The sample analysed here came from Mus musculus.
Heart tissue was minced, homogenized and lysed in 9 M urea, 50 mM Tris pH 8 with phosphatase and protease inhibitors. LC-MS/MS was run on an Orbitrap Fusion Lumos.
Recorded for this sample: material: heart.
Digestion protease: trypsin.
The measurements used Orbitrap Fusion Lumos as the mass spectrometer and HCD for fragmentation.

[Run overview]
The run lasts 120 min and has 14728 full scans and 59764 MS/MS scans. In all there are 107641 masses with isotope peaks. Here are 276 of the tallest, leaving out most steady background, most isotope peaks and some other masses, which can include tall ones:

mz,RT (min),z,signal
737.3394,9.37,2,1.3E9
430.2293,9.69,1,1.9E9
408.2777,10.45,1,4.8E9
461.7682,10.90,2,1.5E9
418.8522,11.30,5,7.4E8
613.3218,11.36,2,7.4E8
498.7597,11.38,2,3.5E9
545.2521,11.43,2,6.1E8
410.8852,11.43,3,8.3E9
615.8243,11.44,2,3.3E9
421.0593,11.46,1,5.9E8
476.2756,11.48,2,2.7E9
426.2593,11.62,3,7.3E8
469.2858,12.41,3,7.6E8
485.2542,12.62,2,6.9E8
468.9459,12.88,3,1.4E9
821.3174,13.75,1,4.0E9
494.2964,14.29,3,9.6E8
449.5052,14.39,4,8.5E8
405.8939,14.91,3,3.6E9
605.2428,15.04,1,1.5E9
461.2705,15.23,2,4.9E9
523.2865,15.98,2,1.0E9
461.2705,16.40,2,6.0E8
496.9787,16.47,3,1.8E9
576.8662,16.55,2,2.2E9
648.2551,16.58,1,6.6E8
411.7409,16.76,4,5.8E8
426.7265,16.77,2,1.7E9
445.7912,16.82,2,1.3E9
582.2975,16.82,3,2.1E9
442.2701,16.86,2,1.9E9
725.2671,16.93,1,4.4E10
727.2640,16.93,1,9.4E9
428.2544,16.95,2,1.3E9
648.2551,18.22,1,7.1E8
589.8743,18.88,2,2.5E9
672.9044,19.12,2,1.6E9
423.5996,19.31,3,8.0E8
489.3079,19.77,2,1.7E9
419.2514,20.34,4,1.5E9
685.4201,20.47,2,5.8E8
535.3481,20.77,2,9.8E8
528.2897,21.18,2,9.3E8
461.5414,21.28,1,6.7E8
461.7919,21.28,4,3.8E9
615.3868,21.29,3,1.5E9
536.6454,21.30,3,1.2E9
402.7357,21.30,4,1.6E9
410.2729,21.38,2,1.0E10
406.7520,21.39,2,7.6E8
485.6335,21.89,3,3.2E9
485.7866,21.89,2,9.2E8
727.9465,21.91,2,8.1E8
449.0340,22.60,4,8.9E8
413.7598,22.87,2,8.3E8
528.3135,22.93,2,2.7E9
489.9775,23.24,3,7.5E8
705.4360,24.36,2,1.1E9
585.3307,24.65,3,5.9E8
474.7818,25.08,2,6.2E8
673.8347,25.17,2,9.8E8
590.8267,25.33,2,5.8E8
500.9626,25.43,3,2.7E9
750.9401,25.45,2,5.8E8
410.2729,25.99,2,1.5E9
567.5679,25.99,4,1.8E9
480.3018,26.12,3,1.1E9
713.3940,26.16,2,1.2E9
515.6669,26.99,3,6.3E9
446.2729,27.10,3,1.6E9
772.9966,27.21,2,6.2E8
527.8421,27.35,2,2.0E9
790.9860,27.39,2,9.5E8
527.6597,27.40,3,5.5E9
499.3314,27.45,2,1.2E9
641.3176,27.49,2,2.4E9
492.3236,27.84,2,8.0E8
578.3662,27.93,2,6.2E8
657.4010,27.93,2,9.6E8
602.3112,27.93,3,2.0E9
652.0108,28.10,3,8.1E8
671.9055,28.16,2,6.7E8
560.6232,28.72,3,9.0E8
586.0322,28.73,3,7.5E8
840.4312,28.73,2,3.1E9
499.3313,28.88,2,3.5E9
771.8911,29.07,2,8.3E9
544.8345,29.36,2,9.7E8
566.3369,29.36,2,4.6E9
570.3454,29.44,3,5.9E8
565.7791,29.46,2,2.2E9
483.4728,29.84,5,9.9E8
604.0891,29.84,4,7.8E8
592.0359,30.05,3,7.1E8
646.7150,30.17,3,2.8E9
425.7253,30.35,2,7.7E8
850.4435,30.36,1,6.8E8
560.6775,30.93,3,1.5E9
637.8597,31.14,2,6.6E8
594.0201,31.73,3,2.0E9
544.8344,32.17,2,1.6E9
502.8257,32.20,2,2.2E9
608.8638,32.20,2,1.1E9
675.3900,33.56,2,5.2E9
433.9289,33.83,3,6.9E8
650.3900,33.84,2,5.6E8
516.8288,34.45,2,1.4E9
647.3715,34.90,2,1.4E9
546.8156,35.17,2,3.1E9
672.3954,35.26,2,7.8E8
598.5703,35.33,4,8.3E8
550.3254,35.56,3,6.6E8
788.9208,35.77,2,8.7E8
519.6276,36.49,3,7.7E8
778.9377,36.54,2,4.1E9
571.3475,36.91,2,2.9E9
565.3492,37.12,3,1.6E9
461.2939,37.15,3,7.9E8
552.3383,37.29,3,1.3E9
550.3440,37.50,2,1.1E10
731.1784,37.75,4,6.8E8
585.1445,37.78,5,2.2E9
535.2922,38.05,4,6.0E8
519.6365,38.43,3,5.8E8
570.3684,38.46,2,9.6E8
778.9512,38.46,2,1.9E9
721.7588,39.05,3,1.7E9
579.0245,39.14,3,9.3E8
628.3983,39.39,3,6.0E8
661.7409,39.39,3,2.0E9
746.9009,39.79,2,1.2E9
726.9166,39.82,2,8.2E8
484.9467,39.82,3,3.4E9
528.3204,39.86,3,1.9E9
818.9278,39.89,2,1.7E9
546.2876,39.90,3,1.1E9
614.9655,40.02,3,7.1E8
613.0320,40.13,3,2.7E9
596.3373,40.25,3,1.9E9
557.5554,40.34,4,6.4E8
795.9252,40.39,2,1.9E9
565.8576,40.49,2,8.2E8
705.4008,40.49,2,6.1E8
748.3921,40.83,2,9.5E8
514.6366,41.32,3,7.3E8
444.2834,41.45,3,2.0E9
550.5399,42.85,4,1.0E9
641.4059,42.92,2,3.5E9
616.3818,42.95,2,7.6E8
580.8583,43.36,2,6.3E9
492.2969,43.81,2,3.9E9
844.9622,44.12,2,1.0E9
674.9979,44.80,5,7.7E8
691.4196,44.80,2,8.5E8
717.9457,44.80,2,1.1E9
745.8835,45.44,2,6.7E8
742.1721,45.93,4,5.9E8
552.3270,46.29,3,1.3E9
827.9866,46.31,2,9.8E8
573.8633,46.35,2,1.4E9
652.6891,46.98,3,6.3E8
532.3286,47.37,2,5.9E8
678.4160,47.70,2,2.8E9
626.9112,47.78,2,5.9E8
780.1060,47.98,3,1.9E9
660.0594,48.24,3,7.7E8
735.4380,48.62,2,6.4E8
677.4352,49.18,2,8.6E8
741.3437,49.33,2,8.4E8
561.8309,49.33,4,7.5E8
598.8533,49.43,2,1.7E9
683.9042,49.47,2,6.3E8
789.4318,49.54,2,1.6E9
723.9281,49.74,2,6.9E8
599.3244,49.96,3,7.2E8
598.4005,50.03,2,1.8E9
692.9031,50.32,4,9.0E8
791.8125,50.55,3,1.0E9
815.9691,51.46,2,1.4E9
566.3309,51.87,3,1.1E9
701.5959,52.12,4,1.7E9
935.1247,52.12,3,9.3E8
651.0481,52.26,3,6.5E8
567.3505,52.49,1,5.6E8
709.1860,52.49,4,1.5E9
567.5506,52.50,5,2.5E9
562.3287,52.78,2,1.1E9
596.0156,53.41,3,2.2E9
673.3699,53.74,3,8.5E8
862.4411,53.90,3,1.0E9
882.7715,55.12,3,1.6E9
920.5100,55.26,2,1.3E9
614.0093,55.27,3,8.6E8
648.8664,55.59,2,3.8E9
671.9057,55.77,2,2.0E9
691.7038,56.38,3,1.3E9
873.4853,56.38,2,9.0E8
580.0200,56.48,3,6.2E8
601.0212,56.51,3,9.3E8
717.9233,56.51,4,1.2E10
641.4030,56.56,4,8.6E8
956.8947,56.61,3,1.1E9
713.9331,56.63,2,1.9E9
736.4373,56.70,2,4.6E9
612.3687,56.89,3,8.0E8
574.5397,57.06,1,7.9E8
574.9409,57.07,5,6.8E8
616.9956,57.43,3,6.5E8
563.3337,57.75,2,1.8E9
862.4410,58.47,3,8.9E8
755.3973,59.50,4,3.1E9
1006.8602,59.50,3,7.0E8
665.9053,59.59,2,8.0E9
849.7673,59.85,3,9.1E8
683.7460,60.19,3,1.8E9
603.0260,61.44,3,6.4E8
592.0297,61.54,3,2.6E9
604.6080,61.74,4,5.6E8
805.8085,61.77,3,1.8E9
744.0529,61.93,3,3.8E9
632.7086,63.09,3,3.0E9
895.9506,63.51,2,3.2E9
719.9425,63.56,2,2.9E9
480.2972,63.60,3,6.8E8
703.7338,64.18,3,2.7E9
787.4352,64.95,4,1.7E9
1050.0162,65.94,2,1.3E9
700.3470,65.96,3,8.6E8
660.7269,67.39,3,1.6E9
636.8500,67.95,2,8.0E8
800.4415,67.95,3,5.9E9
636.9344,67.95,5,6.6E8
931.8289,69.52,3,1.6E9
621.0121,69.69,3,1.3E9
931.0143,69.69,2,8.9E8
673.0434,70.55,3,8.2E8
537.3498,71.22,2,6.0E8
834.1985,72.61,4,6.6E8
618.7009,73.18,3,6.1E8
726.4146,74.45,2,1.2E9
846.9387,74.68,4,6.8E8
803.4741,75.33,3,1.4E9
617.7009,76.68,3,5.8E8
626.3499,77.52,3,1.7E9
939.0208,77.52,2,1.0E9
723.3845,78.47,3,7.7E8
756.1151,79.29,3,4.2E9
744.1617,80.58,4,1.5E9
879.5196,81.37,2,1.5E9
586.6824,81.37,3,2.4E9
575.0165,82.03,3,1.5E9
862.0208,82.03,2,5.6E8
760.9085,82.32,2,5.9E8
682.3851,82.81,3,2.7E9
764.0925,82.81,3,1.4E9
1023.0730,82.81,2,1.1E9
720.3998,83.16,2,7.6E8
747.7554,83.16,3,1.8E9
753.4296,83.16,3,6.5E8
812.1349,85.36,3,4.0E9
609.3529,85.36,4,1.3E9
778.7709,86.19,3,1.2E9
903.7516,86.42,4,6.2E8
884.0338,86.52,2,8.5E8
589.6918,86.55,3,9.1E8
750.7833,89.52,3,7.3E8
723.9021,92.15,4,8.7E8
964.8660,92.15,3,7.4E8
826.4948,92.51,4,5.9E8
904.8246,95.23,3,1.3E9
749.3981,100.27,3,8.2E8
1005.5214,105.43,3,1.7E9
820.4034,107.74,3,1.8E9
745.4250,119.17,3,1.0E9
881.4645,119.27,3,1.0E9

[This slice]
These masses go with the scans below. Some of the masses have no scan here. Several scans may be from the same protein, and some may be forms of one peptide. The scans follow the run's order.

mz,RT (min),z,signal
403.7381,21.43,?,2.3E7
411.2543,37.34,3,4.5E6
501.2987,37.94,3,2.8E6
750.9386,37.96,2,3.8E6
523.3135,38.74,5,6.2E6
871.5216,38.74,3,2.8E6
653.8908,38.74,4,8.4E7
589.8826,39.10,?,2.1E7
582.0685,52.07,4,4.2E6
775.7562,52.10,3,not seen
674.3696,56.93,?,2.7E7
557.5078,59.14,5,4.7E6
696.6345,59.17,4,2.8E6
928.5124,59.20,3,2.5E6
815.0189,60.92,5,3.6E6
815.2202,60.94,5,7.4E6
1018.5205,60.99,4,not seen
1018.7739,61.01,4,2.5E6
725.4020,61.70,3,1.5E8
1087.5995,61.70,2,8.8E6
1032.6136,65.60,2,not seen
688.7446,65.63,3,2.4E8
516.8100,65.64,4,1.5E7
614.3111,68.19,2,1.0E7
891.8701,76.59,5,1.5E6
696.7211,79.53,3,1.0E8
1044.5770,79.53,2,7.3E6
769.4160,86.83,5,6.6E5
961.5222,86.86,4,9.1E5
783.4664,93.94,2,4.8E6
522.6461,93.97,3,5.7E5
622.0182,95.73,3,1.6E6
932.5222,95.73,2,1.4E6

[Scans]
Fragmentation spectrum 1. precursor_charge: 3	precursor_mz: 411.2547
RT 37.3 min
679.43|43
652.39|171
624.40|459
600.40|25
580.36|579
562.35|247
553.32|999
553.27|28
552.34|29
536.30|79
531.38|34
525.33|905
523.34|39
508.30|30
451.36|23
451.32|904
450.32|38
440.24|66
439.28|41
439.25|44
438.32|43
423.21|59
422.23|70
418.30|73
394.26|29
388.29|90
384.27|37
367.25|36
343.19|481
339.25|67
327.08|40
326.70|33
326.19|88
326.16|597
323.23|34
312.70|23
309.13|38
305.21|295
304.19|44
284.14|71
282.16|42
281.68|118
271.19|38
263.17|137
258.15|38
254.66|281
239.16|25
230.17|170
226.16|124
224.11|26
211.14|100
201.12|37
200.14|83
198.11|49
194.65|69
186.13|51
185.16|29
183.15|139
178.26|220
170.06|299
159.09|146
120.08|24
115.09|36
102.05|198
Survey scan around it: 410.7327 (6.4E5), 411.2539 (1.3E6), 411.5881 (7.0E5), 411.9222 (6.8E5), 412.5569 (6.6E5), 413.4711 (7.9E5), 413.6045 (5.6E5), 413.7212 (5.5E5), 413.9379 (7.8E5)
Peak labels: y1 +K[+304.2071] = 451.32, y1^2 = 226.16, y2 +E = 580.36, y3 +V = 679.43, y6^2 +RPL = 523.34, b2 +WR = 343.19, b3 +P = 440.24, b4 +L = 553.32, b5 +V = 652.39, b5^2 = 326.70, y2-H2O = 562.35, y2-H2O^2 = 281.68, b2-NH3 = 326.16, b3-H2O = 422.23, b3-NH3 = 423.21, b4-NH3 = 536.30, a4 = 525.33, a5 = 624.40, internal PL-CO = 183.15, internal PL = 211.14, internal RPL = 367.25, internal PLVE = 439.25, immonium E = 102.05, immonium W = 159.09, tag ion = 305.21
First choice: WRPLVEK[+304.2071]
Assignment confidence: 99%

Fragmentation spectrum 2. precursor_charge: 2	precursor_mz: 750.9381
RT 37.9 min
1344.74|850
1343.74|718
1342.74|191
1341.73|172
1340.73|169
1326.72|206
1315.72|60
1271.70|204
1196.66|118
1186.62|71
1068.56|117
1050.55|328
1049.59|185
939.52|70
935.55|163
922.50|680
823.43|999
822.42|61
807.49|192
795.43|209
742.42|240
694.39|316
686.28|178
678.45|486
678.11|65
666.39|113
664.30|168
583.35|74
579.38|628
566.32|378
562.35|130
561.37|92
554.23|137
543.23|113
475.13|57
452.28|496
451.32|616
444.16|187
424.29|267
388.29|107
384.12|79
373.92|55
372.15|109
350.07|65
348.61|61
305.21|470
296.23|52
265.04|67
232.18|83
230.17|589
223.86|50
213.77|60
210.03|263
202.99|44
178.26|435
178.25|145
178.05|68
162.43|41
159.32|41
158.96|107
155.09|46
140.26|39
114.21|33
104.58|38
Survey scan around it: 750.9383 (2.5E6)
Peak labels: y1 +K[+304.2071] = 451.32, y2 +Q = 579.38, y3 +V = 678.45, y4 +E = 807.49, y5 +Q = 935.55, y6 +N = 1049.59, b1 +[+304.2071]-F = 452.28, b2 +N = 566.32, b3 +Q = 694.39, b4 +E = 823.43, b5 +V = 922.50, b6 +Q = 1050.55, y2-H2O = 561.37, y2-NH3 = 562.35, a1 = 424.29, a3 = 666.39, a4 = 795.43, precursor-NH3^2 = 742.42, internal NQE = 372.15, tag ion = 305.21
First choice: [+304.2071]-FNQEVQK[+304.2071]
Assignment confidence: 99%

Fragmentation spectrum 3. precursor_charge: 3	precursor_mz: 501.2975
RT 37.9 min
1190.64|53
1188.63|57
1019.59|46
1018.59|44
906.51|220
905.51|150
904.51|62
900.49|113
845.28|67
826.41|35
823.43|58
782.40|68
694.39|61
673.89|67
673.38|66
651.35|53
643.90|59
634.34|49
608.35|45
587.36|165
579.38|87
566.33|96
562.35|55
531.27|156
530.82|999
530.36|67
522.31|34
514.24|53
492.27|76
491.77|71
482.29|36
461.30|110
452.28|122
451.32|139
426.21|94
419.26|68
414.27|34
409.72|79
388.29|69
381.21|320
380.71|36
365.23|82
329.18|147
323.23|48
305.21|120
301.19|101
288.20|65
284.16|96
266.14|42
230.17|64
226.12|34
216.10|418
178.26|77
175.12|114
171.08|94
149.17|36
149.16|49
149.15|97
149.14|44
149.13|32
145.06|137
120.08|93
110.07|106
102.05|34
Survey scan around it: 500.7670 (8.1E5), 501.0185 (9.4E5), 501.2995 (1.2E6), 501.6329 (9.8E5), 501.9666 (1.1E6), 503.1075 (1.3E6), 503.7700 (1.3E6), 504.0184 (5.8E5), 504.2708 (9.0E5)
Peak labels: y1 +K[+304.2071] = 451.32, y2 +Q = 579.38, b1 +[+304.2071]-F = 452.28, b2 +N = 566.33, b3 +Q = 694.39, b4 +E = 823.43, y2-NH3 = 562.35, immonium E = 102.05, immonium F = 120.08, tag ion = 305.21
First choice: [+304.2071]-FNQEVQK[+304.2071] as its M+1 isotope
Assignment confidence: 90%

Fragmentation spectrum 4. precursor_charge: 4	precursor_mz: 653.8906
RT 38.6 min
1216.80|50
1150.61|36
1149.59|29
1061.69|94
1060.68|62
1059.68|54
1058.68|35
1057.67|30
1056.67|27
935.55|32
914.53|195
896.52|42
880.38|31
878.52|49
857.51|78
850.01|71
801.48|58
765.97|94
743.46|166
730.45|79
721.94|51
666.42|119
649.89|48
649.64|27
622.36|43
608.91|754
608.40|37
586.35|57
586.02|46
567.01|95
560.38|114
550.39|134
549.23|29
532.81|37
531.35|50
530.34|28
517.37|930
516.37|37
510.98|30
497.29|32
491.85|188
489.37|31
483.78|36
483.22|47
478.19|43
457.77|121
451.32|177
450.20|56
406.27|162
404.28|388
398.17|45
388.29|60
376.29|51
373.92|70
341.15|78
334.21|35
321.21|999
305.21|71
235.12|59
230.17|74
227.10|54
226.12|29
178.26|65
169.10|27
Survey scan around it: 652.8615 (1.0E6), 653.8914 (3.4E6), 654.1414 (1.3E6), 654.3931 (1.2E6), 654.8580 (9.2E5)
Peak labels: y1 +K[+304.2071] = 451.32, y2 +V = 550.39, y3^2 +K[+304.2071] = 491.85, y4^2 +H = 560.38, y4^3 = 373.92, y5 +P = 1216.80, y5^2 = 608.91, y5^3 = 406.27, y6^2 +D = 666.42, y7^2 +Q = 730.45, y8^2 +A = 765.97, y8^3 = 510.98, y9^2 +A = 801.48, y10^2 +P = 850.01, y10^3 = 567.01, y11^2 +G = 878.52, y11^3 = 586.02, y12^2 +N = 935.55, b1 +[+304.2071]-V = 404.28, b2 +I = 517.37, b4 +PE = 743.46, b5 +N = 857.51, b6 +G = 914.53, y7-NH3^2 = 721.94, b6-H2O = 896.52, a1 = 376.29, a2 = 489.37, precursor-NH3^4 = 649.64, internal PA = 169.10, internal GPA = 226.12, internal PE = 227.10, internal PH = 235.12, internal PEN = 341.15, internal PENG = 398.17, internal PAAQD = 483.22, tag ion = 305.21, y11^3 M+1 = 586.35, precursor-NH3^4 M+1 = 649.89
First choice: [+304.2071]-VIPENGPAAQDPHK[+304.2071]VK[+304.2071]
Assignment confidence: 99%

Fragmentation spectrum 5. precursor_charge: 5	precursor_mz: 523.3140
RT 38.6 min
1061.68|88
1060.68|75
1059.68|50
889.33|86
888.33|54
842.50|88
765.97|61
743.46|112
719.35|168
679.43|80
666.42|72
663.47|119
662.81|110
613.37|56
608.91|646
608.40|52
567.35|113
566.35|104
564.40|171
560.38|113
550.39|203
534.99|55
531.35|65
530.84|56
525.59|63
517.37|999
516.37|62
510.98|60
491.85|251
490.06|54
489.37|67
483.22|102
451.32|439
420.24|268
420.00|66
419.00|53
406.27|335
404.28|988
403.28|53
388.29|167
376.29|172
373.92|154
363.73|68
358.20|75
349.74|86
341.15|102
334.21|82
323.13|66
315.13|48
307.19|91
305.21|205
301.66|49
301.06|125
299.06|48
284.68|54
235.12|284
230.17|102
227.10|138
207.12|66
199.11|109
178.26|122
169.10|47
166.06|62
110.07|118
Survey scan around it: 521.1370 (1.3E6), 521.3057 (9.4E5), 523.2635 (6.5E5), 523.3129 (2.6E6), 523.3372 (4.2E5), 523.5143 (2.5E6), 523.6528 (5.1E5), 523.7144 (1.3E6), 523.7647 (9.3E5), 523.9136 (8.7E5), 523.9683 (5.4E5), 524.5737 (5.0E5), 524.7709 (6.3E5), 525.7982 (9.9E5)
Same neutral mass as scan 4, in a different charge state and at about the same time. Recurring here: that scan's y3^2, y4^2, y4^3, y5^2, y5^3, y6^2, y8^2 and y8^3.
Peak labels: y1 +K[+304.2071] = 451.32, y2 +V = 550.39, y3^2 +K[+304.2071] = 491.85, y4^2 +H = 560.38, y4^3 = 373.92, y5^2 +P = 608.91, y5^3 = 406.27, y6^2 +D = 666.42, y8^2 +AQ = 765.97, y8^3 = 510.98, b1 +[+304.2071]-V = 404.28, b2 +I = 517.37, b4 +PE = 743.46, a1 = 376.29, a2 = 489.37, internal PA = 169.10, internal PE-CO = 199.11, internal PH-CO = 207.12, internal PE = 227.10, internal PH = 235.12, internal AQD = 315.13, internal PEN-H2O = 323.13, internal PEN = 341.15, internal PAAQD = 483.22, immonium H = 110.07, tag ion = 305.21
First choice: [+304.2071]-VIPENGPAAQDPHK[+304.2071]VK[+304.2071]
Assignment confidence: 99%

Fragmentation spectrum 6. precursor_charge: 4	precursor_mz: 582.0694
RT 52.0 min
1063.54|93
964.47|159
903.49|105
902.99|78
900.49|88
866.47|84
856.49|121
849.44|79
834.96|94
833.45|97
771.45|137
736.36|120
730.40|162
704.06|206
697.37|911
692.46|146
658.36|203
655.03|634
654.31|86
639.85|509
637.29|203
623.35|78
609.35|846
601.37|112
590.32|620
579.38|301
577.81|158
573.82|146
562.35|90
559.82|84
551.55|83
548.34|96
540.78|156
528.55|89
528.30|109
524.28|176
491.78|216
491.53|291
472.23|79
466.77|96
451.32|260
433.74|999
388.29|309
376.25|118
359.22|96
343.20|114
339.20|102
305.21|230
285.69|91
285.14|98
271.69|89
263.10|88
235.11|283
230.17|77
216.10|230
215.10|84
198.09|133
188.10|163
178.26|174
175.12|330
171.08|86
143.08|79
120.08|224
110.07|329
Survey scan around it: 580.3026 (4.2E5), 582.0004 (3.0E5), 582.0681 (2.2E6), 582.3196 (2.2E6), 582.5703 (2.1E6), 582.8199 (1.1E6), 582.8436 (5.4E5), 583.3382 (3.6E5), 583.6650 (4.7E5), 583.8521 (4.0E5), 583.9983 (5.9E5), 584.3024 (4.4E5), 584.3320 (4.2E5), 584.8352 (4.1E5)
Peak labels: y1 +R = 175.12, y4 +C[+57.0215]YR = 654.31, y6 +LV = 866.47, y6^2 = 433.74, y8^2 +VD = 540.78, y9^2 +V = 590.32, y10^2 +V = 639.85, y11^2 +D = 697.37, y12^3 +K[+304.2071] = 609.35, y13^3 +H = 655.03, y13^4 = 491.53, y14^3 +F = 704.06, y14^4 = 528.30, b2 +NT = 216.10, b5^2 +FHK[+304.2071] = 466.77, b6^2 +D = 524.28, b7^2 +V = 573.82, b8^2 +V = 623.35, b10^2 +VD = 730.40, y4-NH3 = 637.29, y5-NH3 = 736.36, y6-NH3 = 849.44, y7-NH3 = 964.47, y8-NH3 = 1063.54, b2-H2O = 198.09, a2 = 188.10, precursor-NH3^4 = 577.81, internal DV = 215.10, internal FH = 285.14, internal K[+304.2071]D = 548.34, immonium H = 110.07, immonium F = 120.08, tag ion = 305.21, y13^4 M+1 = 491.78, y14^4 M+1 = 528.55
First choice: NTFHK[+304.2071]DVVVDLVC[+57.0215]YRR
Assignment confidence: 99%

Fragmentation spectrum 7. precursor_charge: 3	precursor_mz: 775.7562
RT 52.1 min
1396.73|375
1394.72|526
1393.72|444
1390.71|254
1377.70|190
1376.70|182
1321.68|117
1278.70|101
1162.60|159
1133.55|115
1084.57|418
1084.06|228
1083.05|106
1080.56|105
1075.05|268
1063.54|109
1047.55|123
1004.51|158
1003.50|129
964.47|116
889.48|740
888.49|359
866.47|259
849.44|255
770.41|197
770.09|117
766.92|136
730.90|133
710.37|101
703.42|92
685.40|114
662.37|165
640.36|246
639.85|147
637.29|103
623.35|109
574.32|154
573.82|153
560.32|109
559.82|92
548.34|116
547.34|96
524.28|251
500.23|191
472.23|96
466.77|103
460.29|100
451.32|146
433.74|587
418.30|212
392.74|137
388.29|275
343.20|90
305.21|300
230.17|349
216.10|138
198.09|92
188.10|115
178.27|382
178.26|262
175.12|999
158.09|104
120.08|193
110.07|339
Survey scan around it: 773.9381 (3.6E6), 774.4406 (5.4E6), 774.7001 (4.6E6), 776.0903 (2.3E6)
Same neutral mass as scan 6, at another charge and at about the same time. Shared peaks include that scan's b5^2, b6^2, b7^2, b8^2, y1, y6, y6^2 and y10^2.
Peak labels: y1 +R = 175.12, y6 = 866.47, y6^2 = 433.74, y8 +VD = 1080.56, y10 +VV = 1278.70, y10^2 = 639.85, y11 +D = 1393.72, b2 +NT = 216.10, b4 +FH = 500.23, b5^2 +K[+304.2071] = 466.77, b6 +D = 1047.55, b6^2 = 524.28, b7^2 +V = 573.82, b8^2 +V = 623.35, y1-NH3 = 158.09, y4-NH3 = 637.29, y6-NH3 = 849.44, y7-NH3 = 964.47, y8-NH3 = 1063.54, y9-NH3 = 1162.60, y11-NH3 = 1376.70, b2-H2O = 198.09, a2 = 188.10, a4 = 472.23, internal K[+304.2071]D = 548.34, internal HK[+304.2071]D = 685.40, immonium H = 110.07, immonium F = 120.08, tag ion = 305.21, b7^2 M+1 = 574.32, y11-NH3 M+1 = 1377.70, y11 M+1 = 1394.72
First choice: NTFHK[+304.2071]DVVVDLVC[+57.0215]YRR
Assignment confidence: 99%

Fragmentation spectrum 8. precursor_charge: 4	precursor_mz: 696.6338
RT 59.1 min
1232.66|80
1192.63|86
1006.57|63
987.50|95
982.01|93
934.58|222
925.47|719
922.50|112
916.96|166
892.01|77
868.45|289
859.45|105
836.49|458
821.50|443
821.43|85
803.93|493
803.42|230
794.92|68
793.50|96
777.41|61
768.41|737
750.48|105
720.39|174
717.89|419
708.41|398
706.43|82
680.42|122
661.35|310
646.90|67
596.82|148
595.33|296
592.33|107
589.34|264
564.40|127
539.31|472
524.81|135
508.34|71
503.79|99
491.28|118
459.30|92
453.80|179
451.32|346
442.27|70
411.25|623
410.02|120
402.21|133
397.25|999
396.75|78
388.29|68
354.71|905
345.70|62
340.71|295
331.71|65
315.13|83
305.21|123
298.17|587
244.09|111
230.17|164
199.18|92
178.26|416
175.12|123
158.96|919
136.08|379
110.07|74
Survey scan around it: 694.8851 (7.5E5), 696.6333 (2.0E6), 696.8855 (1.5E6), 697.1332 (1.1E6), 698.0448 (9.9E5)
Peak labels: y1 +K[+304.2071] = 451.32, y2 +I = 564.40, y3 +W = 750.48, y6^2 +NK[+304.2071]D = 706.43, y8^2 +PY = 836.49, y14^3 = 803.42, b2 +[+304.2071]-AD = 491.28, b3 +T = 592.33, b4 +Q = 720.39, b5 +T = 821.43, y9-NH3^2 = 892.01, immonium Y = 136.08, tag ion = 305.21
First choice: [+304.2071]-ADTQTYQPYNK[+304.2071]DWIK[+304.2071]
Assignment confidence: 90%

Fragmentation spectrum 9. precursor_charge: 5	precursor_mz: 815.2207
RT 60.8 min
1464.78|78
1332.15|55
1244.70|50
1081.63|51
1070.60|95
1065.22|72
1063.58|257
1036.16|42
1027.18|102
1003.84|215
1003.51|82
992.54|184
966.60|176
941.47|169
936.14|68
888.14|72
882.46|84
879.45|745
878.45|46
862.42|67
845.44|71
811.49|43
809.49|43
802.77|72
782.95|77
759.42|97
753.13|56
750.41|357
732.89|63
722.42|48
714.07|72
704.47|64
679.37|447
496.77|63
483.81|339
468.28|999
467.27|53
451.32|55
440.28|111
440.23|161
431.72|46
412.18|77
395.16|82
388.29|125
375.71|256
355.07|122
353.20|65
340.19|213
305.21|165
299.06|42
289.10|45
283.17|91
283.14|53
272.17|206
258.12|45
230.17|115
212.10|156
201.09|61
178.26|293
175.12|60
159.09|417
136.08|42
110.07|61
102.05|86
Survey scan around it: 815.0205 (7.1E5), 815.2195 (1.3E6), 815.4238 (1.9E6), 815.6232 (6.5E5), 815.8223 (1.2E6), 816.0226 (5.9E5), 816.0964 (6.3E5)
Peak labels: y1 +R = 175.12, y2 +P = 272.17, y3 +K[+304.2071] = 704.47, y5 +YV = 966.60, y5^2 = 483.81, y6 +D = 1081.63, y7 +Y = 1244.70, y9 +GY = 1464.78, y9^2 = 732.89, y13^3 = 759.42, y15^3 +EE = 845.44, y16^3 +Q = 888.14, y17^3 +C[+57.0215] = 941.47, y18^3 +W = 1003.51, y19^3 +A = 1027.18, b1 +[+304.2071]-Y = 468.28, b3 +PN = 679.37, b4 +A = 750.41, b5 +E = 879.45, b6 +L = 992.54, b7 +A = 1063.58, b5-NH3 = 862.42, a1 = 440.28, a4 = 722.42, internal AE = 201.09, internal PN = 212.10, internal AW = 258.12, internal PNA = 283.14, internal C[+57.0215]Q = 289.10, internal PNAE = 412.18, immonium E = 102.05, immonium H = 110.07, immonium Y = 136.08, immonium W = 159.09, tag ion = 305.21, y18^3 M+1 = 1003.84
First choice: [+304.2071]-YPNAELAWC[+57.0215]QEEHK[+304.2071]NQGYYDYVK[+304.2071]PR as its M+1 isotope
Assignment confidence: 90%

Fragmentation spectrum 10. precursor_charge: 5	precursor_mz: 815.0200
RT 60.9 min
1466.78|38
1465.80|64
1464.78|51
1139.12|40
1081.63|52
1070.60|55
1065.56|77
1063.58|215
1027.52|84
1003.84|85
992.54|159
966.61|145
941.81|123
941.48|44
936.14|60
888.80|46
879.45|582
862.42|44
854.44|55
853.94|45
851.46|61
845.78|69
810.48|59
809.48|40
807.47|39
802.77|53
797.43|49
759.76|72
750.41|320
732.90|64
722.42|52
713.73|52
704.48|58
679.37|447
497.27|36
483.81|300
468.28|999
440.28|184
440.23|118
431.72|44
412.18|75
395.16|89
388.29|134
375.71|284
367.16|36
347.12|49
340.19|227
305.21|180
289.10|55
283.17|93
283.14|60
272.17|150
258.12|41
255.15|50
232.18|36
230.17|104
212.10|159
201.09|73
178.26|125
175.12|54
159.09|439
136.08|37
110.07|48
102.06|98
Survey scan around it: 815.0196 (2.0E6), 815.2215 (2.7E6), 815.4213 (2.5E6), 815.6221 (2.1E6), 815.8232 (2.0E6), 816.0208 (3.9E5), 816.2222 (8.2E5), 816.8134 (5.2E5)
Peak labels: y1 +R = 175.12, y2 +P = 272.17, y3 +K[+304.2071] = 704.48, y5 +YV = 966.61, y5^2 = 483.81, y6 +D = 1081.63, y9 +GYY = 1464.78, y9^2 = 732.90, y11^2 +NQ = 853.94, y12^3 +K[+304.2071] = 713.73, y17^3 = 941.48, b1 +[+304.2071]-Y = 468.28, b3 +PN = 679.37, b4 +A = 750.41, b5 +E = 879.45, b6 +L = 992.54, b7 +A = 1063.58, y2-NH3 = 255.15, b5-NH3 = 862.42, a1 = 440.28, a4 = 722.42, a5 = 851.46, internal AE = 201.09, internal PN = 212.10, internal AW = 258.12, internal PNA = 283.14, internal C[+57.0215]Q = 289.10, internal WC[+57.0215] = 347.12, internal PNAE = 412.18, immonium E = 102.06, immonium H = 110.07, immonium Y = 136.08, immonium W = 159.09, tag ion = 305.21, y11^2 M+1 = 854.44, y17^3 M+1 = 941.81
First choice: [+304.2071]-YPNAELAWC[+57.0215]QEEHK[+304.2071]NQGYYDYVK[+304.2071]PR
Assignment confidence: 99%

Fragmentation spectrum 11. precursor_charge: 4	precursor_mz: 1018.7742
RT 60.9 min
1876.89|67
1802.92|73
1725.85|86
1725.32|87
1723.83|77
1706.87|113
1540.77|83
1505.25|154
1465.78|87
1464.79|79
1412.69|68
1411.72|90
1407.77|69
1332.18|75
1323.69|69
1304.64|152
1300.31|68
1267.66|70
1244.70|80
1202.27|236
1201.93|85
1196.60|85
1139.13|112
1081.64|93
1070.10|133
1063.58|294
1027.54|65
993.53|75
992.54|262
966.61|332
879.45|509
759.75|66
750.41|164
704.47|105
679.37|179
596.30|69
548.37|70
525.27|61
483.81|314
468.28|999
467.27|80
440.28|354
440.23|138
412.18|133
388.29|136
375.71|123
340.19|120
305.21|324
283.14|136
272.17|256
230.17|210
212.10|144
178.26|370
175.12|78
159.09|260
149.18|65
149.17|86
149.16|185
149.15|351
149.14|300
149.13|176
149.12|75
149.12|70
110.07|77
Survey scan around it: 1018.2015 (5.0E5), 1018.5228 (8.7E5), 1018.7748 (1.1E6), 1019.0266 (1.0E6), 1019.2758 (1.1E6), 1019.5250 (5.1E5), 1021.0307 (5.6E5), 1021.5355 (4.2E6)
Peak labels: y1 +R = 175.12, y2 +P = 272.17, y3 +K[+304.2071] = 704.47, y5 +YV = 966.61, y5^2 = 483.81, y6 +D = 1081.64, y7 +Y = 1244.70, y8 +Y = 1407.77, y9 +G = 1464.79, y11 +NQ = 1706.87, y12^2 +K[+304.2071] = 1070.10, y15^2 +EEH = 1267.66, y17^2 +C[+57.0215]Q = 1411.72, y24^3 = 1201.93, b1 +[+304.2071]-Y = 468.28, b3 +PN = 679.37, b4 +A = 750.41, b5 +E = 879.45, b6 +L = 992.54, b7 +A = 1063.58, a1 = 440.28, internal PN = 212.10, internal PNA = 283.14, internal PNAE = 412.18, internal PNAEL = 525.27, internal PNAELA = 596.30, immonium H = 110.07, immonium W = 159.09, tag ion = 305.21
First choice: [+304.2071]-YPNAELAWC[+57.0215]QEEHK[+304.2071]NQGYYDYVK[+304.2071]PR as its M+1 isotope
Assignment confidence: 60%
Other possibilities: [+304.2071]-YPNAELAWC[+57.0215]Q[+0.9840]EEHK[+304.2071]NQGYYDYVK[+304.2071]PR (confidence 25%)
The 1 Da shift has two readings: isotope or deamidation.

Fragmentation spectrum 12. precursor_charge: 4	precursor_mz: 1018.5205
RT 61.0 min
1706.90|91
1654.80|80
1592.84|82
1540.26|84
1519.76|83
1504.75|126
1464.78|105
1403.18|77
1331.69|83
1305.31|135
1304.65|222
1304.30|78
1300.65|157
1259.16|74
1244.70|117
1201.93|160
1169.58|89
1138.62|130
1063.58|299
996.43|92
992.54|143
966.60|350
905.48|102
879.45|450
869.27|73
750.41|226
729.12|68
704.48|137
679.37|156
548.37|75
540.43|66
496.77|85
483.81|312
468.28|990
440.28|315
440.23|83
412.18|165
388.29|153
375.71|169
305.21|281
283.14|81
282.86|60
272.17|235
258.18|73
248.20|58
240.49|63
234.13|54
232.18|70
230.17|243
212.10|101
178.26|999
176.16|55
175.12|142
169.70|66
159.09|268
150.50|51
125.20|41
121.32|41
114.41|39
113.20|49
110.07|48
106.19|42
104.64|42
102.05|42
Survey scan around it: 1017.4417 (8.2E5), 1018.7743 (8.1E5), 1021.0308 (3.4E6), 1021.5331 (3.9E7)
The same neutral mass as scan 10, in a different charge state and at about the same time. The peaks in common include that scan's b6, b7, y1, y2, y3, y5, y5^2 and y9.
Peak labels: y1 +R = 175.12, y2 +P = 272.17, y3 +K[+304.2071] = 704.48, y5 +YV = 966.60, y5^2 = 483.81, y7 +YD = 1244.70, y9 +GY = 1464.78, y10 +Q = 1592.84, y11 +N = 1706.90, y13^2 +HK[+304.2071] = 1138.62, y16^2 +QEE = 1331.69, y18^2 +WC[+57.0215] = 1504.75, y19^2 +A = 1540.26, y23^3 = 1169.58, y24^3 +P = 1201.93, b1 +[+304.2071]-Y = 468.28, b3 +PN = 679.37, b4 +A = 750.41, b5 +E = 879.45, b6 +L = 992.54, b7 +A = 1063.58, y15-NH3^2 = 1259.16, y17-NH3^2 = 1403.18, a1 = 440.28, internal PN = 212.10, internal PNA = 283.14, internal PNAE = 412.18, immonium E = 102.05, immonium H = 110.07, immonium W = 159.09, tag ion = 305.21
First choice: [+304.2071]-YPNAELAWC[+57.0215]QEEHK[+304.2071]NQGYYDYVK[+304.2071]PR
Assignment confidence: 99%

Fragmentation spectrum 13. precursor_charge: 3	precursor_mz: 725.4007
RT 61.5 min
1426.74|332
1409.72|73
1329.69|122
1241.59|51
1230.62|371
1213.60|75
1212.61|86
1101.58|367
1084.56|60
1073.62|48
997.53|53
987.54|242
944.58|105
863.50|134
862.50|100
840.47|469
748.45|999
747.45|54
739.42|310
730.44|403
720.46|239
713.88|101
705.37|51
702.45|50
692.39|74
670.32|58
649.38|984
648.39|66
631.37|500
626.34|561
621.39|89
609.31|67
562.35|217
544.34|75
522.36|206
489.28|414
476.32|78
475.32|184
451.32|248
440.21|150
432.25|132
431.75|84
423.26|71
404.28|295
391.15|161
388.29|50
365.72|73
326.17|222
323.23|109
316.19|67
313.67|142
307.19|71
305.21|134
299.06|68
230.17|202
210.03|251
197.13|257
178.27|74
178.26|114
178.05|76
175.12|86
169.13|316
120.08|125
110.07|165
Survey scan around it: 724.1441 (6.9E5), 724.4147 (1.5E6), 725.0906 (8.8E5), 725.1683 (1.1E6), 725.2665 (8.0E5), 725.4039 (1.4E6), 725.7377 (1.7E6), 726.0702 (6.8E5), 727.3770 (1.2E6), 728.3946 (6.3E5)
Peak labels: y1 +R = 175.12, y4 +GLS = 432.25, y5 +G = 489.28, y6 +H = 626.34, y6^2 = 313.67, y7 +I = 739.42, y8 +T = 840.47, y9 +F = 987.54, y10 +N = 1101.58, y11 +E = 1230.62, y12 +V = 1329.69, y13 +P = 1426.74, y13^2 = 713.88, b1 +[+304.2071]-V = 404.28, b2 +A = 475.32, b3 +S = 562.35, b4 +S = 649.38, b5 +V = 748.45, b7 +PV = 944.58, b8 +E = 1073.62, y6-NH3 = 609.31, y10-NH3 = 1084.56, y11-H2O = 1212.61, y11-NH3 = 1213.60, y13-NH3 = 1409.72, y13-NH3^2 = 705.37, b3-H2O = 544.34, b4-H2O = 631.37, b5-H2O = 730.44, a4 = 621.39, a5 = 720.46, internal VP-CO = 169.13, internal VP = 197.13, internal PVE = 326.17, internal PVEN = 440.21, immonium H = 110.07, immonium F = 120.08, tag ion = 305.21
First choice: [+304.2071]-VASSVPVENFTIHGGLSR
Assignment confidence: 99%

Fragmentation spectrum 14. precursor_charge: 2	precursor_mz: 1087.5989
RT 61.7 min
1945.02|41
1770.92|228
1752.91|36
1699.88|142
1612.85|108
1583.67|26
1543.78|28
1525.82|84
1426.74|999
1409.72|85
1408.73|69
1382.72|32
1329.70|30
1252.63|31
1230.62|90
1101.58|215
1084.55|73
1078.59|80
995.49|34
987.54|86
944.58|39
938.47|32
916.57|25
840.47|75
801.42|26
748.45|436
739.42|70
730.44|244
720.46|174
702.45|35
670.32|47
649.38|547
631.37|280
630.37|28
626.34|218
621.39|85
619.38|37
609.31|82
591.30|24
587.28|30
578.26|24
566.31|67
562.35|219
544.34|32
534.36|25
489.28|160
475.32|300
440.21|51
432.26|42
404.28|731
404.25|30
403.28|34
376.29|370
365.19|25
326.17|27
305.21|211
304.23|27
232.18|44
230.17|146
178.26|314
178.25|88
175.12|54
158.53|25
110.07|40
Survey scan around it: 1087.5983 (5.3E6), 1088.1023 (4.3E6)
The same neutral mass as scan 13, at another charge and at about the same time. The peaks in common include that scan's y6, y7, y8, y9, y10, y11, y12 and y13.
Peak labels: y1 +R = 175.12, y4 +GLS = 432.26, y5 +G = 489.28, y6 +H = 626.34, y7 +I = 739.42, y8 +T = 840.47, y9 +F = 987.54, y10 +N = 1101.58, y11 +E = 1230.62, y12 +V = 1329.70, y13 +P = 1426.74, y14 +V = 1525.82, y15 +S = 1612.85, y16 +S = 1699.88, y17 +A = 1770.92, b1 +[+304.2071]-V = 404.28, b2 +A = 475.32, b3 +S = 562.35, b4 +S = 649.38, b5 +V = 748.45, b7 +PV = 944.58, y6-NH3 = 609.31, y10-NH3 = 1084.55, y13-H2O = 1408.73, y13-NH3 = 1409.72, y17-H2O = 1752.91, b3-H2O = 544.34, b4-H2O = 631.37, b5-H2O = 730.44, a1 = 376.29, a3 = 534.36, a4 = 621.39, a5 = 720.46, a7 = 916.57, precursor-H2O^2 = 1078.59, internal PVE = 326.17, internal IHGG = 365.19, internal PVEN = 440.21, internal PVENF = 587.28, immonium H = 110.07, tag ion = 305.21
First choice: [+304.2071]-VASSVPVENFTIHGGLSR
Assignment confidence: 99%

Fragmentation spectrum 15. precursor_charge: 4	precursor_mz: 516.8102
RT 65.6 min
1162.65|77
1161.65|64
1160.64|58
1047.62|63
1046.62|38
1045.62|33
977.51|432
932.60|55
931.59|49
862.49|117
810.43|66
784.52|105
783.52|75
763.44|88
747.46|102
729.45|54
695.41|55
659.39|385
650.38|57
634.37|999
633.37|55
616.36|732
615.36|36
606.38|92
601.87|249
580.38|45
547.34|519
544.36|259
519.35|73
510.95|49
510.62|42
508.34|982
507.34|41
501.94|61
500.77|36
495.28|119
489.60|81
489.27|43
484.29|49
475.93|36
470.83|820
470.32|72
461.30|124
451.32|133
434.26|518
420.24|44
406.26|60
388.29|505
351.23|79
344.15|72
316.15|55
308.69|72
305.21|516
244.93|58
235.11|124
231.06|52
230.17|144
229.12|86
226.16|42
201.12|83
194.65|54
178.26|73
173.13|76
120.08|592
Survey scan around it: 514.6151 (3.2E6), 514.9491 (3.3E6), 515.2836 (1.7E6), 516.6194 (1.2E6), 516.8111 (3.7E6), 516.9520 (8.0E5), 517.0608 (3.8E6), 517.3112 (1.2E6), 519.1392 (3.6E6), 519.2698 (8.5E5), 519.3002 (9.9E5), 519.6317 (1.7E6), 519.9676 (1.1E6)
Peak labels: y1 +K[+304.2071] = 451.32, y1^2 = 226.16, y2 +G = 508.34, y3^2 +K[+304.2071] = 470.83, y4^2 +F = 544.36, y5^2 +D = 601.87, y6^2 +D = 659.39, b1 +[+304.2071]-E = 434.26, b2 +L = 547.34, b3 +S = 634.37, b4 +L = 747.46, b5 +D = 862.49, b6 +D = 977.51, y6-H2O^2 = 650.38, b3-H2O = 616.36, b4-H2O = 729.45, a1 = 406.26, a2 = 519.35, a3 = 606.38, internal LS-CO = 173.13, internal LS = 201.12, internal LD = 229.12, internal DD = 231.06, internal SLD = 316.15, internal LDD = 344.15, internal FK[+304.2071] = 580.38, internal DFK[+304.2071] = 695.41, internal DDFK[+304.2071] = 810.43, immonium F = 120.08, tag ion = 305.21
First choice: [+304.2071]-ELSLDDFK[+304.2071]GK[+304.2071]
Assignment confidence: 99%

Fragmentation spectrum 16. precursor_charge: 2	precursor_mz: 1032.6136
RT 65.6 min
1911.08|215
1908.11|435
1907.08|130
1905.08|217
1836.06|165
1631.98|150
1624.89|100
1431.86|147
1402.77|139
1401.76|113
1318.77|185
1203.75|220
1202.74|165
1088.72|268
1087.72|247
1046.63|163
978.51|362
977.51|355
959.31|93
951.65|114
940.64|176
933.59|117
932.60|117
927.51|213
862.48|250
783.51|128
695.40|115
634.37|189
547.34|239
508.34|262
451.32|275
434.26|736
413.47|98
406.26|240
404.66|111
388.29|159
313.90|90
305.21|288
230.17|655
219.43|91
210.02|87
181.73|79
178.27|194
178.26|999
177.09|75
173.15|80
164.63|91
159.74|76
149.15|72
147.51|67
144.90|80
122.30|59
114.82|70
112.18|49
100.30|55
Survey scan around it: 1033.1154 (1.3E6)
The same neutral mass as scan 15, in a different charge state and at about the same time. Recurring here: that scan's b1, b2, b3, b5, b6, y1 and y2.
Peak labels: y1 +K[+304.2071] = 451.32, y2 +G = 508.34, y3 +K[+304.2071] = 940.64, y4 +F = 1087.72, y5 +D = 1202.74, b1 +[+304.2071]-E = 434.26, b2 +L = 547.34, b3 +S = 634.37, b5 +LD = 862.48, b6 +D = 977.51, a1 = 406.26, tag ion = 305.21, b6 M+1 = 978.51, y4 M+1 = 1088.72, y5 M+1 = 1203.75
First choice: [+304.2071]-ELSLDDFK[+304.2071]GK[+304.2071]
Assignment confidence: 99%

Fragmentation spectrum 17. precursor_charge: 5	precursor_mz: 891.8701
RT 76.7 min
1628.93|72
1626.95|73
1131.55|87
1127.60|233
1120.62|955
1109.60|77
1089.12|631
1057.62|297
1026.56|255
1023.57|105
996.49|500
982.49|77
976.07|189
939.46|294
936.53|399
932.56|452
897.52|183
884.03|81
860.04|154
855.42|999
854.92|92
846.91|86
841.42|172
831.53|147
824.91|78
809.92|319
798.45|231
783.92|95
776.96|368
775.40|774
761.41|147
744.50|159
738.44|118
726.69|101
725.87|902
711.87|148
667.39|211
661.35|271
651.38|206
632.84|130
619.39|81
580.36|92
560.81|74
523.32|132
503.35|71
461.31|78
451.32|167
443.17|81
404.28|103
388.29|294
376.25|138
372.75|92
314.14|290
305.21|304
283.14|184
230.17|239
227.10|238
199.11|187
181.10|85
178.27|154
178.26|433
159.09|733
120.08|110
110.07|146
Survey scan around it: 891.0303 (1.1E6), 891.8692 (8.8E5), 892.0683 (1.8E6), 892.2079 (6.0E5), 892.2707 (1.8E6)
Peak labels: y2 +K[+304.2071]E = 580.36, y3 +S = 667.39, y4 +A = 738.44, y6 +PT = 936.53, y7 +S = 1023.57, y8 +P = 1120.62, y8^2 = 560.81, y9^2 +K[+304.2071] = 776.96, y11^2 +TI = 884.03, y12^2 +P = 932.56, y13^2 +S = 976.07, y15^2 +PE = 1089.12, b1 +[+304.2071]-A = 376.25, b2 +F = 523.32, b3 +Q = 651.38, b4 +F = 798.45, b5 +V = 897.52, b6 +E = 1026.56, b7 +T = 1127.60, b8^2 +H = 632.84, b9^2 +G = 661.35, b10^2 +E = 725.87, b11^2 +V = 775.40, b12^2 +C[+57.0215] = 855.42, b14^2 +PA = 939.46, b15^2 +N = 996.49, b7-H2O = 1109.60, b12-NH3^2 = 846.91, internal TP-H2O = 181.10, internal TP = 199.11, internal PE = 227.10, internal PAN = 283.14, internal PES = 314.14, internal C[+57.0215]PAN = 443.17, internal PTIK[+304.2071] = 744.50, immonium H = 110.07, immonium F = 120.08, immonium W = 159.09, tag ion = 305.21
First choice: [+304.2071]-AFQFVETHGEVC[+57.0215]PANWTPESPTIK[+304.2071]PSPTASK[+304.2071]E
Assignment confidence: 99%

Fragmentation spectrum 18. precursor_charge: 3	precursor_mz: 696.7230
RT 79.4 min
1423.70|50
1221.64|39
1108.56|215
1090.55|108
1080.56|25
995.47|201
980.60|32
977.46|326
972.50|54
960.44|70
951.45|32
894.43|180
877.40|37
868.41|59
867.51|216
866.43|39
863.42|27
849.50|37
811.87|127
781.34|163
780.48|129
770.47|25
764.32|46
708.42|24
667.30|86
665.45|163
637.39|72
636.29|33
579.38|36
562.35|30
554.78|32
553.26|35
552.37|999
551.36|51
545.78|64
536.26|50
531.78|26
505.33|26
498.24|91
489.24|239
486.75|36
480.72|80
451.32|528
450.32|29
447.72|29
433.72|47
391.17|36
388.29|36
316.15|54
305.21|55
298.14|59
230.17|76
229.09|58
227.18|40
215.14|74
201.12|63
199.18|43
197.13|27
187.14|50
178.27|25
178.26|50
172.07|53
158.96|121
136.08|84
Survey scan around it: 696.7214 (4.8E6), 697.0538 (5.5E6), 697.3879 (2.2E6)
Peak labels: y1 +K[+304.2071] = 451.32, y2 +T = 552.37, y3 +I = 665.45, y4 +D = 780.48, y5 +S = 867.51, y6 +L = 980.60, b2 +NG = 172.07, b3 +G = 229.09, b6 +LGH = 536.26, b7 +M = 667.30, b8 +N = 781.34, b8^2 = 391.17, b9 +I = 894.43, b9^2 = 447.72, b10 +T = 995.47, b10^2 = 498.24, b11 +L = 1108.56, b11^2 = 554.78, b12 +L = 1221.64, b14 +SD = 1423.70, y5-H2O = 849.50, b8-NH3 = 764.32, b9-NH3 = 877.40, b10-H2O = 977.46, b10-H2O^2 = 489.24, b11-H2O = 1090.55, b11-H2O^2 = 545.78, a9 = 866.43, a11 = 1080.56, internal IT-CO = 187.14, internal IT-H2O = 197.13, internal LL-CO = 199.18, internal LS = 201.12, internal IT = 215.14, internal LL = 227.18, internal LSD-H2O = 298.14, internal LSD = 316.15, tag ion = 305.21
First choice: NGGLGHMNITLLSDITK[+304.2071]
Assignment confidence: 99%

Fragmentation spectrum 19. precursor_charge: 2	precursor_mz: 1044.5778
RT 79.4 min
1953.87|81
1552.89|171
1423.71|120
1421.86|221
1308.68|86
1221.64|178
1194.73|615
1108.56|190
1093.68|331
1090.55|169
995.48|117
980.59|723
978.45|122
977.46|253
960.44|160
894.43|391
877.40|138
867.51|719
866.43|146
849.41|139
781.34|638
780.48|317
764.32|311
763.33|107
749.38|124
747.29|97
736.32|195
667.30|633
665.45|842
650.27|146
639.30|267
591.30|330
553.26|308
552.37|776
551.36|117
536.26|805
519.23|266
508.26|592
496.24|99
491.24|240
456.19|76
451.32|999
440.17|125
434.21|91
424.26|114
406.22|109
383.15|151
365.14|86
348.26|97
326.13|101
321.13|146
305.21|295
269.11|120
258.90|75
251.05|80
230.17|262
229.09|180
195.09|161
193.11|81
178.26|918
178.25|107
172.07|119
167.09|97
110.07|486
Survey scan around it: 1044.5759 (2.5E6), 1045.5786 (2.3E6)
Same neutral mass as scan 18, at another charge and at about the same time. Recurring here: scan 18's b12, b14, y1, y2, y3, y4, y5 and y6.
Peak labels: y1 +K[+304.2071] = 451.32, y2 +T = 552.37, y3 +I = 665.45, y4 +D = 780.48, y5 +S = 867.51, y6 +L = 980.59, y7 +L = 1093.68, y8 +T = 1194.73, y10 +NI = 1421.86, y11 +M = 1552.89, b2 +NG = 172.07, b3 +G = 229.09, b6 +LGH = 536.26, b7 +M = 667.30, b8 +N = 781.34, b9 +I = 894.43, b10 +T = 995.48, b11 +L = 1108.56, b12 +L = 1221.64, b13 +S = 1308.68, b14 +D = 1423.71, b6-NH3 = 519.23, b7-NH3 = 650.27, b8-H2O = 763.33, b8-NH3 = 764.32, b9-NH3 = 877.40, b10-H2O = 977.46, b10-NH3 = 978.45, b11-H2O = 1090.55, a6 = 508.26, a7 = 639.30, a9 = 866.43, internal GH-CO = 167.09, internal GH = 195.09, internal HM = 269.11, internal GHM = 326.13, internal HMN = 383.15, internal GHMN = 440.17, internal HMNI = 496.24, immonium H = 110.07, tag ion = 305.21
First choice: NGGLGHMNITLLSDITK[+304.2071]
Assignment confidence: 99%

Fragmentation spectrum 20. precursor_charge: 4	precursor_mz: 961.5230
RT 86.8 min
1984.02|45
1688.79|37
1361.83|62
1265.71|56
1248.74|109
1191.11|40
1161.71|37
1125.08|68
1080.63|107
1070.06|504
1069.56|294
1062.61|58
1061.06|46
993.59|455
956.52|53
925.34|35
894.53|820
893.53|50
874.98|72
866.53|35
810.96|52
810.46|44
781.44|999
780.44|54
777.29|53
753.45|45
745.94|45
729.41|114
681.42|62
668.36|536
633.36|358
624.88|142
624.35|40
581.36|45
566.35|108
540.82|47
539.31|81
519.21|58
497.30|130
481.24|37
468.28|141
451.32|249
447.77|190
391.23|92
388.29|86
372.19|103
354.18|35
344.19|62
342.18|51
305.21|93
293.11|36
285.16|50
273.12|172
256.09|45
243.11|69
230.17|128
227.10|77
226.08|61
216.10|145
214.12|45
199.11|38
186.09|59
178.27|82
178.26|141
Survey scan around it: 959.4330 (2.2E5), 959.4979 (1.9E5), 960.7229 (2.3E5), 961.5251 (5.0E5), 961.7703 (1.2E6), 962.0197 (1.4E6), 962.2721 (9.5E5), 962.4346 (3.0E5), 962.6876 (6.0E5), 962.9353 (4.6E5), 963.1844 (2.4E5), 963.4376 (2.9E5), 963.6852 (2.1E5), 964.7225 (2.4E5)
Peak labels: y1 +K[+304.2071] = 451.32, y2 +D = 566.35, y3 +Y = 729.41, y4 +K[+304.2071] = 1161.71, y4^2 = 581.36, y5 +S = 1248.74, y5^2 = 624.88, y6 +I = 1361.83, y6^2 = 681.42, y7^2 +E = 745.94, y8^2 +E = 810.46, y9^2 +E = 874.98, y10^2 +Y = 956.52, y12^2 +PE = 1069.56, b1 +[+304.2071]-Y = 468.28, b2 +A = 539.31, b3 +E = 668.36, b4 +L = 781.44, b5 +L = 894.53, b6 +V = 993.59, b7 +S = 1080.63, b9 +QG = 1265.71, y12-NH3^2 = 1061.06, y13-NH3^2 = 1125.08, b7-H2O = 1062.61, a4 = 753.45, a5 = 866.53, internal QG = 186.09, internal PE-CO = 199.11, internal VN = 214.12, internal SQ = 216.10, internal PE = 227.10, internal NQ = 243.11, internal SQG = 273.12, internal QGV = 285.16, internal EY = 293.11, internal VNQ = 342.18, internal VSQG = 372.19, internal PEYE = 519.21, internal PEYEEE = 777.29, tag ion = 305.21, y8^2 M+1 = 810.96, y12^2 M+1 = 1070.06
First choice: [+304.2071]-YAELLVSQGVVNQPEYEEEISK[+304.2071]YDK[+304.2071]
Assignment confidence: 99%

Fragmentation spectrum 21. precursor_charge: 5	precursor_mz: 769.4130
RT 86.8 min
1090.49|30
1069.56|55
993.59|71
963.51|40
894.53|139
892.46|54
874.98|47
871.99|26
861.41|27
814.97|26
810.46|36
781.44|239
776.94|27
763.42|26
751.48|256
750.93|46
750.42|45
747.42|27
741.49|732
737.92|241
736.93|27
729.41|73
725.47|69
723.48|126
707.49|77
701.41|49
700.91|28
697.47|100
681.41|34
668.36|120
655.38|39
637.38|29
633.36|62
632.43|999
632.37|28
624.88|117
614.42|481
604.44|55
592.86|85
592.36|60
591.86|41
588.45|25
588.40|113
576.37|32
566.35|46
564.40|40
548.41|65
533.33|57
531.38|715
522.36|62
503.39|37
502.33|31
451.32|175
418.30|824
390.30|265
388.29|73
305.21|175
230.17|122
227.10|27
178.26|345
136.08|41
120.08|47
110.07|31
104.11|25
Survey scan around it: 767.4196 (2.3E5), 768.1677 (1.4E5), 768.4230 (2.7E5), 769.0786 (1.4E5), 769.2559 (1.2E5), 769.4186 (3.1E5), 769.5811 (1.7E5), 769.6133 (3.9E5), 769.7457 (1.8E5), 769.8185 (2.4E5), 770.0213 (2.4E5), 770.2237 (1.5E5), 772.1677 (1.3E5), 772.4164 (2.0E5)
The same neutral mass as scan 20, in a different charge state and at about the same time. Recurring here: scan 20's y1, y2, y3, y5^2, y6^2, y8^2, y9^2 and y12^2.
Peak labels: y1 +K[+304.2071] = 451.32, y2 +D = 566.35, y3 +Y = 729.41, y5^2 +SK[+304.2071] = 624.88, y6^2 +I = 681.41, y8^2 +EE = 810.46, y9^2 +E = 874.98, y12^2 +PEY = 1069.56, b3 +[+304.2071]-YAE = 668.36, b4 +L = 781.44, b5 +L = 894.53, b6 +V = 993.59, y7-H2O^2 = 736.93, immonium Y = 136.08, tag ion = 305.21
First choice: [+304.2071]-YAELLVSQGVVNQPEYEEEISK[+304.2071]YDK[+304.2071]
Assignment confidence: 90%

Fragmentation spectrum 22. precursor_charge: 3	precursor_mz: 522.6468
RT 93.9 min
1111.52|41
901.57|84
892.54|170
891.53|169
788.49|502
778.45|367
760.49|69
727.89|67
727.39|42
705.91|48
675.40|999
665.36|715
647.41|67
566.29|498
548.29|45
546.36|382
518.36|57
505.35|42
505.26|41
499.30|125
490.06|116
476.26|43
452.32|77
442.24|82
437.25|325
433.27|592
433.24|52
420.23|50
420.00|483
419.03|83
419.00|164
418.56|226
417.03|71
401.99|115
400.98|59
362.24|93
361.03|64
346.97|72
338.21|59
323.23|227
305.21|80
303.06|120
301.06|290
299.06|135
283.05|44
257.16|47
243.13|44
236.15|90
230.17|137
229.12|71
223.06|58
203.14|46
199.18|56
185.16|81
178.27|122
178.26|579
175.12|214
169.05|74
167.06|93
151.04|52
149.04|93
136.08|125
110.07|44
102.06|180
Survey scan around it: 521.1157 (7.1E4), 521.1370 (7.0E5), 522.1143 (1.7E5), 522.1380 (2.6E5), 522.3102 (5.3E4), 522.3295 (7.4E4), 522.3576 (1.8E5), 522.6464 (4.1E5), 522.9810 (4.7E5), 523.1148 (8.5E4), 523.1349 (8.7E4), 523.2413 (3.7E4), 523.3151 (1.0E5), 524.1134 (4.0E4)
Peak labels: y1 +R = 175.12, y3 +YV = 437.25, y4 +E = 566.29, y5 +V = 665.36, y6 +L = 778.45, y7 +L = 891.53, b1 +[+304.2071]-Q = 433.27, b2 +L = 546.36, b3 +E = 675.40, b4 +L = 788.49, b5 +L = 901.57, y2-NH3 = 257.16, y3-NH3 = 420.23, y4-H2O = 548.29, a2 = 518.36, a3 = 647.41, a4 = 760.49, internal VE = 229.12, internal LE = 243.13, internal LVEY = 505.26, immonium E = 102.06, immonium Y = 136.08, tag ion = 305.21, y7 M+1 = 892.54
First choice: [+304.2071]-QLELLVEYVR
Assignment confidence: 99%

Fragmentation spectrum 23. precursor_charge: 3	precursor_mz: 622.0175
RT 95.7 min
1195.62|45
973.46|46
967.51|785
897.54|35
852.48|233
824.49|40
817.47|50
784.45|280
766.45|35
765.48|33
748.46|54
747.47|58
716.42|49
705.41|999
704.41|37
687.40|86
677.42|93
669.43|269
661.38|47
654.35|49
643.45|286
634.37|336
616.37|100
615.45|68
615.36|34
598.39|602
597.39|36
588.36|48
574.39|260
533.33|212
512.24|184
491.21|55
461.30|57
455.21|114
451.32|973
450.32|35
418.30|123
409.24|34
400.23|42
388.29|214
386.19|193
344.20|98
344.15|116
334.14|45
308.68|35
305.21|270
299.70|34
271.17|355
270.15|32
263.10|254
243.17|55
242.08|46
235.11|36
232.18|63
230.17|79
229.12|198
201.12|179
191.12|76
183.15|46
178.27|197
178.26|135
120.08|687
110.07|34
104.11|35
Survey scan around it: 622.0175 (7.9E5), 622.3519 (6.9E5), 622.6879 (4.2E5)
Peak labels: y1 +K[+304.2071] = 451.32, y2 +F = 598.39, y2^2 = 299.70, y3 +A = 669.43, y4 +D = 784.45, y5 +L = 897.54, b1 +[+304.2071]-L = 418.30, b2 +D = 533.33, b3 +T = 634.37, b4 +A = 705.41, b5 +F = 852.48, b6 +D = 967.51, b8 +LD = 1195.62, b3-H2O = 616.37, b4-H2O = 687.40, a4 = 677.42, a5 = 824.49, internal DL-CO = 201.12, internal DL = 229.12, internal FD-CO = 235.11, internal FD = 263.10, internal AFD = 334.14, internal DLD = 344.15, internal FDLD = 491.21, immonium F = 120.08, tag ion = 305.21
First choice: [+304.2071]-LDTAFDLDAFK[+304.2071]
Assignment confidence: 99%

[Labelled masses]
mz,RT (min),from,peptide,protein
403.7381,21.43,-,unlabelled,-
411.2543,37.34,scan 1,WRPLVEK[+304.2071],Uqcc1
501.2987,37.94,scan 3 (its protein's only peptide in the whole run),[+304.2071]-FNQEVQK[+304.2071] as its M+1 isotope,Ggt5 (rests on one peptide)
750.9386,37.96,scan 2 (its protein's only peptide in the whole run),[+304.2071]-FNQEVQK[+304.2071],Ggt5 (rests on one peptide)
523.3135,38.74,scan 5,[+304.2071]-VIPENGPAAQDPHK[+304.2071]VK[+304.2071],Ogdh
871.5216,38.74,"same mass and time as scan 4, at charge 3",[+304.2071]-VIPENGPAAQDPHK[+304.2071]VK[+304.2071],Ogdh
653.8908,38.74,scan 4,[+304.2071]-VIPENGPAAQDPHK[+304.2071]VK[+304.2071],Ogdh
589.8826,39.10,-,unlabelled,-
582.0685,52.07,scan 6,NTFHK[+304.2071]DVVVDLVC[+57.0215]YRR,Ogdh
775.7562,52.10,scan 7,NTFHK[+304.2071]DVVVDLVC[+57.0215]YRR,Ogdh
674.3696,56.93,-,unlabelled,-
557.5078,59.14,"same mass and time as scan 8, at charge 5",[+304.2071]-ADTQTYQPYNK[+304.2071]DWIK[+304.2071],Erh
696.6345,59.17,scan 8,[+304.2071]-ADTQTYQPYNK[+304.2071]DWIK[+304.2071],Erh
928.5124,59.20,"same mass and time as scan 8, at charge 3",[+304.2071]-ADTQTYQPYNK[+304.2071]DWIK[+304.2071],Erh
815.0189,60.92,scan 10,[+304.2071]-YPNAELAWC[+57.0215]QEEHK[+304.2071]NQGYYDYVK[+304.2071]PR,Ogdh
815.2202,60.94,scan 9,[+304.2071]-YPNAELAWC[+57.0215]QEEHK[+304.2071]NQGYYDYVK[+304.2071]PR as its M+1 isotope,Ogdh
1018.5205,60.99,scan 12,[+304.2071]-YPNAELAWC[+57.0215]QEEHK[+304.2071]NQGYYDYVK[+304.2071]PR,Ogdh
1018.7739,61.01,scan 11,[+304.2071]-YPNAELAWC[+57.0215]QEEHK[+304.2071]NQGYYDYVK[+304.2071]PR as its M+1 isotope (uncertain),Ogdh
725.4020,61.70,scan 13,[+304.2071]-VASSVPVENFTIHGGLSR,Ogdh
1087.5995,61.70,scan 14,[+304.2071]-VASSVPVENFTIHGGLSR,Ogdh
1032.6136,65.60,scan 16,[+304.2071]-ELSLDDFK[+304.2071]GK[+304.2071],Prdx3
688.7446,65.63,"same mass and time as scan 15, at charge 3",[+304.2071]-ELSLDDFK[+304.2071]GK[+304.2071],Prdx3
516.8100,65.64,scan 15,[+304.2071]-ELSLDDFK[+304.2071]GK[+304.2071],Prdx3
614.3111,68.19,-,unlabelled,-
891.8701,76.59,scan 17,[+304.2071]-AFQFVETHGEVC[+57.0215]PANWTPESPTIK[+304.2071]PSPTASK[+304.2071]E,Prdx3
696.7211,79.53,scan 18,NGGLGHMNITLLSDITK[+304.2071],Prdx3
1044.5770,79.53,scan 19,NGGLGHMNITLLSDITK[+304.2071],Prdx3
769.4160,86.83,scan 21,[+304.2071]-YAELLVSQGVVNQPEYEEEISK[+304.2071]YDK[+304.2071],Ogdh
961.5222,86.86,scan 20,[+304.2071]-YAELLVSQGVVNQPEYEEEISK[+304.2071]YDK[+304.2071],Ogdh
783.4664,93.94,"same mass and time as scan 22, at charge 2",[+304.2071]-QLELLVEYVR,Uqcc1
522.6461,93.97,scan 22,[+304.2071]-QLELLVEYVR,Uqcc1
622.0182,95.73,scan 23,[+304.2071]-LDTAFDLDAFK[+304.2071],Ogdh
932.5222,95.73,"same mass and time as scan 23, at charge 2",[+304.2071]-LDTAFDLDAFK[+304.2071],Ogdh

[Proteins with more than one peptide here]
- Scans 1 and 22: 2 peptides of Ubiquinol-cytochrome c reductase complex assembly factor 1 (Uqcc1, Q9CWU6). These scans cover residues 240-249 and 271-277 of its 295 residues.
- Scans 4, 5, 6, 7, 9, 10, 11, 12, 13, 14, 20, 21 and 23: 6 peptides of 2-oxoglutarate dehydrogenase complex component E1 (Ogdh, Q60597). These scans cover residues 495-510, 540-564, 620-637, 884-899, 948-972 and 1010-1020 of its 1023 residues.
- Scans 15, 16, 17, 18 and 19: 3 peptides of Thioredoxin-dependent peroxide reductase, mitochondrial (Prdx3, P20108). These scans cover residues 85-94, 151-167 and 219-250 of its 257 residues.